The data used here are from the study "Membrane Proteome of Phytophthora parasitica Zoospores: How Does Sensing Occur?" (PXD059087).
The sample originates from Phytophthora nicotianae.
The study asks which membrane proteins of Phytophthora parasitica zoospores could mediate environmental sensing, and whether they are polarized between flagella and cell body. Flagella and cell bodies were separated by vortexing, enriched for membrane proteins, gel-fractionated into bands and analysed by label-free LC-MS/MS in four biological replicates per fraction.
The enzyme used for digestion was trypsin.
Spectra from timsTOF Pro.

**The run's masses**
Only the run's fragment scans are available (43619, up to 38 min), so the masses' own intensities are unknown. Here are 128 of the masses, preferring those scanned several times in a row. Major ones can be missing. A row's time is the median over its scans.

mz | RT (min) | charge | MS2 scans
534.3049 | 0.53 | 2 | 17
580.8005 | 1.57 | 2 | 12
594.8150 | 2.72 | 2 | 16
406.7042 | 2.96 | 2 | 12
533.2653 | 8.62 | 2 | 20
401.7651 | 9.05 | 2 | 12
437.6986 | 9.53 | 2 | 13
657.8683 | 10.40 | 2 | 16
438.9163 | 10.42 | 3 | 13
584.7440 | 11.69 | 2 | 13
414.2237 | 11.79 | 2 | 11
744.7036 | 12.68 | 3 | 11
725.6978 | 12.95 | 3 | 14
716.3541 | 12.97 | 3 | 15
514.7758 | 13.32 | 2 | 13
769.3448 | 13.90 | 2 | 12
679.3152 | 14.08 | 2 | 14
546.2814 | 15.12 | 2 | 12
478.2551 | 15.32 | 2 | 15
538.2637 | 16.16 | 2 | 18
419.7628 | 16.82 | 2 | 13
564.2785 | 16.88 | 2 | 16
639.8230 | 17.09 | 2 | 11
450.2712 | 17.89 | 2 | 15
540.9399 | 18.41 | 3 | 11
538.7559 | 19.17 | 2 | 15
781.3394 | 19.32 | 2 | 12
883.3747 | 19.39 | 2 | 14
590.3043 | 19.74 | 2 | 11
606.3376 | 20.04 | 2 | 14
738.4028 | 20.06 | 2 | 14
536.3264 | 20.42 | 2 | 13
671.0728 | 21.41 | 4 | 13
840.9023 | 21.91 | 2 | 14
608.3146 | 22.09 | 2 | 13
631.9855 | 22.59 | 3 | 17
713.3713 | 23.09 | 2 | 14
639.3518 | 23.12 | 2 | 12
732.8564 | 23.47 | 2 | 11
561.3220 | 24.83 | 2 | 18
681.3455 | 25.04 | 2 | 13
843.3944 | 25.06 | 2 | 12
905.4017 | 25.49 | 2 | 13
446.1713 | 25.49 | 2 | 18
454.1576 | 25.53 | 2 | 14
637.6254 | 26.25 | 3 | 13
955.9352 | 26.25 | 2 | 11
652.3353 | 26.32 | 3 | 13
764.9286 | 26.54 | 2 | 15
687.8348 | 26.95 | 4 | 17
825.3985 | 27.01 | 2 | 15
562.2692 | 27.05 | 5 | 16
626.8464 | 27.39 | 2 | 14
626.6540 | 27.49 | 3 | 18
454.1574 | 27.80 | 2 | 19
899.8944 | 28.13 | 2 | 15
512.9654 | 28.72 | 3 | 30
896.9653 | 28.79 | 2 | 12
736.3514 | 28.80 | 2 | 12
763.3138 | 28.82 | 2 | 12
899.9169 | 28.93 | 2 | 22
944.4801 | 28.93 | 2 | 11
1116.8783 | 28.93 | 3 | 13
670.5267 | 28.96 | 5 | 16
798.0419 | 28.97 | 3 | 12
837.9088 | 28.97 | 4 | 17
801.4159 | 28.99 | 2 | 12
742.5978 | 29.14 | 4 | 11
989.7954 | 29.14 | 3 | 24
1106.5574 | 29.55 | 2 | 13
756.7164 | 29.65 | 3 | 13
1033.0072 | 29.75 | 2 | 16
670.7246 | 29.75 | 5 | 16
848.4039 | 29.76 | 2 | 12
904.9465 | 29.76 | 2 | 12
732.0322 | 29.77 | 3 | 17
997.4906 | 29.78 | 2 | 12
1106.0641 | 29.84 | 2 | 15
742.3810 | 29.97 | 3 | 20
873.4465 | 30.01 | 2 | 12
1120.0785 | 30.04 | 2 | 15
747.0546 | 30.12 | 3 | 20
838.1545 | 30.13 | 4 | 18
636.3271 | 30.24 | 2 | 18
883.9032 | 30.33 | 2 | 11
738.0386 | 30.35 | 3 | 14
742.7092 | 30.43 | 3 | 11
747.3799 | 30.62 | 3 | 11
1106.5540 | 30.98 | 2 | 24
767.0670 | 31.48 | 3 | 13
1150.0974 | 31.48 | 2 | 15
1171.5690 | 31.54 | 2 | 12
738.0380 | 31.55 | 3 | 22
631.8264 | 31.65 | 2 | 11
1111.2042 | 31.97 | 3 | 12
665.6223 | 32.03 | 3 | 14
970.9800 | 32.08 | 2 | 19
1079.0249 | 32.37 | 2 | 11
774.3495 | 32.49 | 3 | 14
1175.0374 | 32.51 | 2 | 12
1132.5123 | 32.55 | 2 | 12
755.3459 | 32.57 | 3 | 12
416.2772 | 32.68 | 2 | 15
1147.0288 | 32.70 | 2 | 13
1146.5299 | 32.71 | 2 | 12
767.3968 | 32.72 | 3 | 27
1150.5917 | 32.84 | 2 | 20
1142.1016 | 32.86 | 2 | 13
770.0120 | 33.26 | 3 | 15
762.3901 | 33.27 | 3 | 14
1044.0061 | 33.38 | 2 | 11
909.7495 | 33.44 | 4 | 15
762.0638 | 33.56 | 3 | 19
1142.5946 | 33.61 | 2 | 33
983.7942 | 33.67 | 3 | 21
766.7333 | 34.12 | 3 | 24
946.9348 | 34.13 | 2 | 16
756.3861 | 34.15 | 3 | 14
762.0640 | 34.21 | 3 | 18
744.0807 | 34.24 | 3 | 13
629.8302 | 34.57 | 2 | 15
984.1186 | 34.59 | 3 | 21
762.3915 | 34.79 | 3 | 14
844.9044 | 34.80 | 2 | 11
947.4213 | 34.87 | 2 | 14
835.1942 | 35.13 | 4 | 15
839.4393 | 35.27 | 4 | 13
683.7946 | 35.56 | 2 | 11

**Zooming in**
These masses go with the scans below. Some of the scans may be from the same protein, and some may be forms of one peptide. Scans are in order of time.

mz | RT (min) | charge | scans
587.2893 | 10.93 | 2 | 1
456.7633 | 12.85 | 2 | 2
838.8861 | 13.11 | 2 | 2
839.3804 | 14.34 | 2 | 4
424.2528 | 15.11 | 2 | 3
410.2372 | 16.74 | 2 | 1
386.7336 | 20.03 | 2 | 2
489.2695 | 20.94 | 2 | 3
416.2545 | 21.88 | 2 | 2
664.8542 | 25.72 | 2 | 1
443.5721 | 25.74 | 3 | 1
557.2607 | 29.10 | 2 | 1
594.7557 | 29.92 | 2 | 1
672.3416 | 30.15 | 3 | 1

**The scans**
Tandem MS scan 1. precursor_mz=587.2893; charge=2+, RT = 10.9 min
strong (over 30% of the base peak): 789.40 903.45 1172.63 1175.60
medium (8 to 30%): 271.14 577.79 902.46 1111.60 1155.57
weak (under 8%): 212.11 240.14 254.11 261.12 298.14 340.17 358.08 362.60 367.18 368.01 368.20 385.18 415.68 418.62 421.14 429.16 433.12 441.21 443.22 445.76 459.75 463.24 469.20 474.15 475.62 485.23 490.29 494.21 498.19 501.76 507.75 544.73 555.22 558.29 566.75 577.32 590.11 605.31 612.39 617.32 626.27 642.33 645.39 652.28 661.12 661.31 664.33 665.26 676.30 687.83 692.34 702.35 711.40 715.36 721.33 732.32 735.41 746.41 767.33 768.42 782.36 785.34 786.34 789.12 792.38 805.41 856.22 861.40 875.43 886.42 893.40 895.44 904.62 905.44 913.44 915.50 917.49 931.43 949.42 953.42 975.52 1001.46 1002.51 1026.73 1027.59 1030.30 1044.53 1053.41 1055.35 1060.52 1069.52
Peptide call: NGVNPDSTLEK
Confidence in the match: 99%
Peak identities: y4 490.29, y5 577.32, y6 692.34, y7 789.40, y8 903.45, y9 1002.51, y9^2 501.76, b3 271.14, b4 385.18, b8 785.34, y8-17 886.42, y8-18^2 443.22, b3-17 254.11, b4-18 367.18, b8-18 767.33

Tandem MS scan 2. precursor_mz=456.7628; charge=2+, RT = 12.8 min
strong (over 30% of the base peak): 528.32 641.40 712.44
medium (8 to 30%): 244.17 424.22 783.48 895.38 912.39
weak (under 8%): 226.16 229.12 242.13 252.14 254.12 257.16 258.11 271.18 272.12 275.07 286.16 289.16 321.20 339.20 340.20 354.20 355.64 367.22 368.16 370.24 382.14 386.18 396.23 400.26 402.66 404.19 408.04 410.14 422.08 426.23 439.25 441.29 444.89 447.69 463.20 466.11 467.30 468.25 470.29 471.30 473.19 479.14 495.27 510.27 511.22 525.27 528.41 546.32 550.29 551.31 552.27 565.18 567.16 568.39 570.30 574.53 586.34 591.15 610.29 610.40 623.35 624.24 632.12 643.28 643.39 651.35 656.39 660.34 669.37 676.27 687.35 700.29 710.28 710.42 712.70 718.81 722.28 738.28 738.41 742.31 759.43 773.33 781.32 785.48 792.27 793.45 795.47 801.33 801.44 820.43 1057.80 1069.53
Peptide call: EAALGAGVPK
Confidence in the match: 99%
Peak identities: y2 244.17, y4 400.26, y5 471.30, y6 528.32, y7 641.40, y8 712.44, y9 783.48, b3 272.12, b7 570.30, b8 669.37, b5-18 424.22, b6-18 495.27, b7-18 552.27, b8-18 651.35

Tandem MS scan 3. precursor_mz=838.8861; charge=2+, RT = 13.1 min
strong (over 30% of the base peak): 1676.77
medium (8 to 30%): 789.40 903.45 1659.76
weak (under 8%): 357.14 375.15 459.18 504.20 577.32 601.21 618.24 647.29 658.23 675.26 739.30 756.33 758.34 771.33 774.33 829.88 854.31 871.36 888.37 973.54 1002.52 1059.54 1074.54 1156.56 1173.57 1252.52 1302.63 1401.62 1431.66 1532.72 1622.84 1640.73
Against scan 1, this peptide measures about 503.19 Da heavier. Shared peaks include that scan's y5, y7, y8 and y9. Moved by the same mass: that scan's b3 to 774.33 (b8 here), b4 to 888.37 (b9 here).
Peptide call: GSTEENGVNPDSTLEK
Confidence in the match: 99%
Peak identities: y5 577.32, y7 789.40, y8 903.45, y9 1002.52, y10 1059.54, y11 1173.57, y12 1302.63, y13 1431.66, y14 1532.72, b4 375.15, b5 504.20, b6 618.24, b7 675.26, b8 774.33, b9 888.37, b14 1401.62, y11-17 1156.56, y14-17^2 758.34, b4-18 357.14, b6-17 601.21, b7-17 658.23, b8-18 756.33, precursor-18^2 829.88, precursor 1676.77

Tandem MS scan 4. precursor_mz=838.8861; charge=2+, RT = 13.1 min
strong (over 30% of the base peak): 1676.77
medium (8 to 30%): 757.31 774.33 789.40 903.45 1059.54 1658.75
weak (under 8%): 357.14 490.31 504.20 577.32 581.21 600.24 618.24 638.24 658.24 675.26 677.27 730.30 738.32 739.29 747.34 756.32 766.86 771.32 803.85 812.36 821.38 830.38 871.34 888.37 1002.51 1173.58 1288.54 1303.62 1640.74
The same precursor as scan 3 and at about the same time. Shared peaks include that scan's b8, b9, y5, y7, y8, y9, y10 and y11.
Peptide call: GSTEENGVNPDSTLEK
Confidence in the match: 99%
Peak identities: y5 577.32, y7 789.40, y8 903.45, y9 1002.51, y10 1059.54, y11 1173.58, y14^2 766.86, b5 504.20, b6 618.24, b7 675.26, b8 774.33, b9 888.37, b13 1288.54, b4-18 357.14, b7-17 658.24, b8-18 756.32, b8-17 757.31, b9-17 871.34, precursor-17^2 830.38, precursor 1676.77

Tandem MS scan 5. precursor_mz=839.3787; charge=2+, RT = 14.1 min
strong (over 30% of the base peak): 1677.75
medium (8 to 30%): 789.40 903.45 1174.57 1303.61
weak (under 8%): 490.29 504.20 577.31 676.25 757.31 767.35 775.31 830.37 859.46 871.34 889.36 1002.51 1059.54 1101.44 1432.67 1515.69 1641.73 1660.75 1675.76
Relative to scan 3, this peptide measures about 0.99 Da heavier. Recurring here: scan 3's b5, y5, y7, y8, y9 and y10. Shifted by that mass: scan 3's b7 to 676.25, b8 to 775.31, b9 to 889.36, y11 to 1174.57, y12 to 1303.61.
Peptide call: GSTEEN(+0.98)GVNPDSTLEK
Confidence in the match: 99%
Peak identities: y4 490.29, y5 577.31, y7 789.40, y8 903.45, y9 1002.51, y10 1059.54, y11 1174.57, y12 1303.61, y13 1432.67, y14^2 767.35, b5 504.20, b7 676.25, b8 775.31, b9 889.36, b11 1101.44, y14-18 1515.69, b8-18 757.31, b9-18 871.34, precursor-18^2 830.37, precursor 1677.75

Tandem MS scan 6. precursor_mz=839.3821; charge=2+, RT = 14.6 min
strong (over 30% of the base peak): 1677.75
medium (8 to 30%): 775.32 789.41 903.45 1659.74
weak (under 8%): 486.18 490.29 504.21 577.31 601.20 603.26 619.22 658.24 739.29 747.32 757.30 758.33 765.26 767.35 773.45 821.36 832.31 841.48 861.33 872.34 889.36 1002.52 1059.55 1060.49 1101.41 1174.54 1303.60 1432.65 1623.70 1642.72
The same precursor as scan 5 and at about the same time. Shared peaks include scan 5's y5, y7, y8, y9, y10, y12, y13 and y14^2.
Peptide call: GSTEEN(+0.98)GVNPDSTLEK
Confidence in the match: 99%
Peak identities: y4 490.29, y5 577.31, y7 789.41, y8 903.45, y9 1002.52, y10 1059.55, y11 1174.54, y12 1303.60, y13 1432.65, y14^2 767.35, b6 619.22, b8 775.32, b9 889.36, b11 1101.41, y14-18^2 758.33, b5-18 486.18, b6-18 601.20, b7-18 658.24, b8-18 757.30, b9-17 872.34, a8 747.32, precursor 1677.75

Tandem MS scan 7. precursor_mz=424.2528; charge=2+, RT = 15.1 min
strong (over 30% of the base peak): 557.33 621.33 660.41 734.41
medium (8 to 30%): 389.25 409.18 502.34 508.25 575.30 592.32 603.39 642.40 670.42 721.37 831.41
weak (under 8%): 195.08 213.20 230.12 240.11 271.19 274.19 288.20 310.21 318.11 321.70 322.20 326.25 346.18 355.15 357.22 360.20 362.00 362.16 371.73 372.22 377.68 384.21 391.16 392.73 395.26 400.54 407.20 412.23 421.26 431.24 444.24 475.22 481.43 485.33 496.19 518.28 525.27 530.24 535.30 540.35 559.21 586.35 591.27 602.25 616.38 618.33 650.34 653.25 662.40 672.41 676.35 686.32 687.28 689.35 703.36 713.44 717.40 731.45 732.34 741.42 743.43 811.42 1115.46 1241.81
Peptide call: IIIVM(+15.99)DK
Confidence in the match: 90%
Peak identities: y3 409.18, y4 508.25, y5 621.33, y6 734.41, y3-18 391.16, y4-64 444.24, y5-64 557.33, y6-64 670.42, y6-17 717.40, int(IVM(+15.99)) 360.20, int(IVM(+15.99)D) 475.22

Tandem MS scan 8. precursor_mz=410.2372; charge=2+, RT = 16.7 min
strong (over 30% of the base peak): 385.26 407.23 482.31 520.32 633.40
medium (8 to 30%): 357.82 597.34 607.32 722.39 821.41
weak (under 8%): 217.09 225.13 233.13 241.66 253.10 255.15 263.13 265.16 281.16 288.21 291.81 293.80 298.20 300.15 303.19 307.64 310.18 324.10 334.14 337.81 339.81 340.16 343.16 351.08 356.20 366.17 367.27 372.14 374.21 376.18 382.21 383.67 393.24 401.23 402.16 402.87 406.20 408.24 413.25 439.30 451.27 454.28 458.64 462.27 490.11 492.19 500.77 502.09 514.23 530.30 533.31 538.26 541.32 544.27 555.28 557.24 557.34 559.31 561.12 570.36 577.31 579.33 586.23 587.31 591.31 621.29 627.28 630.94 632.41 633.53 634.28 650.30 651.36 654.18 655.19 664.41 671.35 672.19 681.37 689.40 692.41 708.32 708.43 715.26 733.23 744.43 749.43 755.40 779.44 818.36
Peptide call: GEILPYK
Confidence in the match: 45%
Peak identities: y2 310.18, y3 407.23, y4 520.32, y5 633.40, b3 300.15, y6-18 744.43, precursor-18^2 401.23, int(LPY) 374.21

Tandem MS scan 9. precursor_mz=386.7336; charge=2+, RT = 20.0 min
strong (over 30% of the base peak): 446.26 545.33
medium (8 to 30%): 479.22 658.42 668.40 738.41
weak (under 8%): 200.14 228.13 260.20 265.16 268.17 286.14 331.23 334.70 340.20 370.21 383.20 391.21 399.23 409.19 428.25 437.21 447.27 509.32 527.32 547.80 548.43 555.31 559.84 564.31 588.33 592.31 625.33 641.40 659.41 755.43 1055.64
Peptide call: NIVDALK
Confidence in the match: 90%
Peak identities: y2 260.20, y3 331.23, y4 446.26, y5 545.33, y6 658.42, b2 228.13, y4-18 428.25, y5-18 527.32, y6-17 641.40, int(VDA) 286.14, int(IVDA) 399.23

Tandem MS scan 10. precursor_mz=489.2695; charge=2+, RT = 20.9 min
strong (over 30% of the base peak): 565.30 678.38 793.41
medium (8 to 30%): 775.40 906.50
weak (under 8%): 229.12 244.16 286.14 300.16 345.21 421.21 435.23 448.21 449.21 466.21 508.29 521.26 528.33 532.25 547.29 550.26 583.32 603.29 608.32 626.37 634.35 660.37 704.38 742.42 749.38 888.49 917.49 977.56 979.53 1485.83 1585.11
Peptide call: ALDLGYTPK
Confidence in the match: 99%
Peak identities: y2 244.16, y3 345.21, y4 508.29, y5 565.30, y6 678.38, y7 793.41, y8 906.50, b3 300.16, y5-18 547.29, y6-18 660.37, y7-18 775.40, y8-18 888.49, int(LD) 229.12, int(DLG) 286.14, int(LGYT) 435.23, int(DLGY) 449.21

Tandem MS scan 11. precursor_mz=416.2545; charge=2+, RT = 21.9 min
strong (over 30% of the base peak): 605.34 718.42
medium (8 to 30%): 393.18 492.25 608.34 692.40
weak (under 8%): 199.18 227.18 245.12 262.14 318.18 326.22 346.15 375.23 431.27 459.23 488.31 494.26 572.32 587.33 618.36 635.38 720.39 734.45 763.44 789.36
Relative to scan 7, the neutral mass is about 16.00 Da lighter. Moved by the same mass: that scan's y3 to 393.18, y4 to 492.25, y5 to 605.34, y6 to 718.42.
Peptide call: IIIVMDK
Confidence in the match: 98%
Peak identities: y2 262.14, y3 393.18, y4 492.25, y5 605.34, y6 718.42, b2 227.18, y2-17 245.12, y5-18 587.33, a2 199.18, int(IVMD) 459.23

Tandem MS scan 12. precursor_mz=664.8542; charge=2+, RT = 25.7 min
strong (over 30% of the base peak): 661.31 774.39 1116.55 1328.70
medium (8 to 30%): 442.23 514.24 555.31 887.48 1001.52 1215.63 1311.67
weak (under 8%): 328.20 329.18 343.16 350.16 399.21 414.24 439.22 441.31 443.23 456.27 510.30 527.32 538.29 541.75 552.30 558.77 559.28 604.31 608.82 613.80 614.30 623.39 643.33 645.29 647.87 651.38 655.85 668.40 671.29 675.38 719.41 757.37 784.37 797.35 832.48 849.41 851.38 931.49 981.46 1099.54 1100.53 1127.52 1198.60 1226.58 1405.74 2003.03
Peptide call: IVDNLLFDSHR
Confidence in the match: 99%
Peak identities: y3 399.21, y4 514.24, y5 661.31, y6 774.39, y7 887.48, y8 1001.52, y9 1116.55, y9^2 558.77, y10 1215.63, b4 442.23, b5 555.31, b6 668.40, y6-17 757.37, y9-17 1099.54, y10-17 1198.60, b5-17 538.29, b6-17 651.38, a4 414.24, a5 527.32, precursor-18^2 655.85, precursor 1328.70, int(DNL) 343.16

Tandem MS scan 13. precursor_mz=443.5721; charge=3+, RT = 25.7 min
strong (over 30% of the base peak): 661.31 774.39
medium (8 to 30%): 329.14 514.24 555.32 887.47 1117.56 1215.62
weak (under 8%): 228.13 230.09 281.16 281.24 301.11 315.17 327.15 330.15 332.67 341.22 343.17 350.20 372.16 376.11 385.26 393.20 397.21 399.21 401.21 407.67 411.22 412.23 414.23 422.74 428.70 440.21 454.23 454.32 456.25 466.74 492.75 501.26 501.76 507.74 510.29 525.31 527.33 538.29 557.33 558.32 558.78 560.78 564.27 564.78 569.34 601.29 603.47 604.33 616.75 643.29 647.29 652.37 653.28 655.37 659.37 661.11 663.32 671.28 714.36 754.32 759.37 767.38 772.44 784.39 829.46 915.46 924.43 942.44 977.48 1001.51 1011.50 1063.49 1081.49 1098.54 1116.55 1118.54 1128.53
Same neutral mass as scan 12, at another charge and at about the same time. The peaks in common include that scan's y4, y5, y6, y7, y8, y9, y9^2 and y10.
Peptide call: IVDNLLFDSHR
Confidence in the match: 99%
Peak identities: y3 399.21, y4 514.24, y5 661.31, y6 774.39, y7 887.47, y8 1001.51, y8^2 501.26, y9 1116.55, y9^2 558.78, y10 1215.62, b5 555.32, y5-18 643.29, y8-17^2 492.75, y9-18 1098.54, b5-17 538.29, a5 527.33, int(NLL) 341.22, int(DNLL) 456.25, y9 M+1 1117.56

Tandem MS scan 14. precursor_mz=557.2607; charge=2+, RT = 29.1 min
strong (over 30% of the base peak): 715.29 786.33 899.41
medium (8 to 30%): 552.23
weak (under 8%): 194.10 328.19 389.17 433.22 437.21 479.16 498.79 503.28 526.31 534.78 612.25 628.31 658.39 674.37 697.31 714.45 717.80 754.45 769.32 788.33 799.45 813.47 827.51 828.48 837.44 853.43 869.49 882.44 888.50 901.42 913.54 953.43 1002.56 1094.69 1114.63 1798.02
Peptide call: DVIAYDMMR
Confidence in the match: 99%
Peak identities: y3 437.21, y4 552.23, y5 715.29, y6 786.33, y7 899.41, b3 328.19, y6-17 769.32

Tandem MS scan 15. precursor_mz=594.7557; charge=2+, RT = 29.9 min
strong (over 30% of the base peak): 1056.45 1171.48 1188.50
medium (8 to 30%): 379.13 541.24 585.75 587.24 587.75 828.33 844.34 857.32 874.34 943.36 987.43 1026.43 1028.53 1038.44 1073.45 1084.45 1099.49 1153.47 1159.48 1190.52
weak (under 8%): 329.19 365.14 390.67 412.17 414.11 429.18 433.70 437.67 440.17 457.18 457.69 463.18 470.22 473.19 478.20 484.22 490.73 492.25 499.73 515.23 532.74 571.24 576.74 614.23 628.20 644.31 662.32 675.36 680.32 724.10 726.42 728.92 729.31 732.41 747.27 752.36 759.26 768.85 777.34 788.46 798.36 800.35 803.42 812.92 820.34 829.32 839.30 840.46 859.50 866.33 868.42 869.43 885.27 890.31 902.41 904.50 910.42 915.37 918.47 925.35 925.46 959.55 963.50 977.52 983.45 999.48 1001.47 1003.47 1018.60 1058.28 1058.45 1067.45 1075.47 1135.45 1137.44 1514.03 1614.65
Peptide call: not identified

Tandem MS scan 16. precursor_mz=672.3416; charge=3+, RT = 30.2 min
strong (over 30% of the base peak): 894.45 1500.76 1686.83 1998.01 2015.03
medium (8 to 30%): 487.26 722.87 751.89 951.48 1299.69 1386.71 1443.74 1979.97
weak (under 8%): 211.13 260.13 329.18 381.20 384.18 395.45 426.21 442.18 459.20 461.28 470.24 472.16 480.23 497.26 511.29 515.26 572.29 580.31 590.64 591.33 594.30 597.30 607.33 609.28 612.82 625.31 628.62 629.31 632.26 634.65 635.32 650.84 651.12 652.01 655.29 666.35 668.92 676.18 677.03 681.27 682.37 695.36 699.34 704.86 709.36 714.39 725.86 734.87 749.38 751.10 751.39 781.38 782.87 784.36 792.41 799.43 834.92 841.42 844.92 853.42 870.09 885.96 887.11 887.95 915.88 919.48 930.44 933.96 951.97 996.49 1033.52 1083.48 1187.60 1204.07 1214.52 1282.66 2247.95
Peptide call: LNTWGGSLSLGHPFGATGSR
Confidence in the match: 90%
Peak identities: y7 695.36, y8 792.41, y13 1299.69, y14 1386.71, y15 1443.74, y16 1500.76, y17 1686.83, y18^2 894.45, y19^2 951.48, y19^3 634.65, b3 329.18, b4 515.26, b5 572.29, b6 629.31, y13-17 1282.66, y17-18^2 834.92, b4-18 497.26, b14-17^2 725.86, precursor-18^3 666.35, precursor 2015.03, int(NTWG) 459.20

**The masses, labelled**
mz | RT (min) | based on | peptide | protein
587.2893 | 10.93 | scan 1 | NGVNPDSTLEK | acetyl-CoA C-acyltransferase (W2L5E2)
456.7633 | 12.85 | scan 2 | EAALGAGVPK | acetyl-CoA C-acyltransferase (W2L5E2)
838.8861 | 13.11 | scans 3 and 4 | GSTEENGVNPDSTLEK | acetyl-CoA C-acyltransferase (W2L5E2)
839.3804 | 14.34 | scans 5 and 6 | GSTEEN(+0.98)GVNPDSTLEK | acetyl-CoA C-acyltransferase (W2L5E2)
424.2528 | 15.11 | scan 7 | IIIVM(+15.99)DK | subtilisin (W2IM78)
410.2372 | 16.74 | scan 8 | GEILPYK (only a guess) | acetyl-CoA C-acyltransferase (W2L5E2), if the peptide is right
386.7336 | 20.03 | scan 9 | NIVDALK | subtilisin (W2IM78)
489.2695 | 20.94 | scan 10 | ALDLGYTPK | acetyl-CoA C-acyltransferase (W2L5E2)
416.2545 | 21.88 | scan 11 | IIIVMDK | subtilisin (W2IM78)
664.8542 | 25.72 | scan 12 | IVDNLLFDSHR | subtilisin (W2IM78)
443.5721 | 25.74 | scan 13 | IVDNLLFDSHR | subtilisin (W2IM78)
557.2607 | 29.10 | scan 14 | DVIAYDMMR | acetyl-CoA C-acyltransferase (W2L5E2)
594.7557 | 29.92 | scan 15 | unassigned | -
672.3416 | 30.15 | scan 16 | LNTWGGSLSLGHPFGATGSR | acetyl-CoA C-acyltransferase (W2L5E2)

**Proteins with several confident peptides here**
- Scans 1, 2, 3, 4, 5, 6, 10, 14 and 16: 6 peptides of acetyl-CoA C-acyltransferase (AM587_10008484, W2L5E2). These scans cover residues 46-54, 91-100, 245-260, 298-306 and 389-408 of its 446 residues. Scan 8 may belong here too.
- Scans 7, 9, 11, 12 and 13: 3 peptides of subtilisin (L916_12644, W2IM78). These scans cover residues 51-68 and 96-102 of its 486 residues.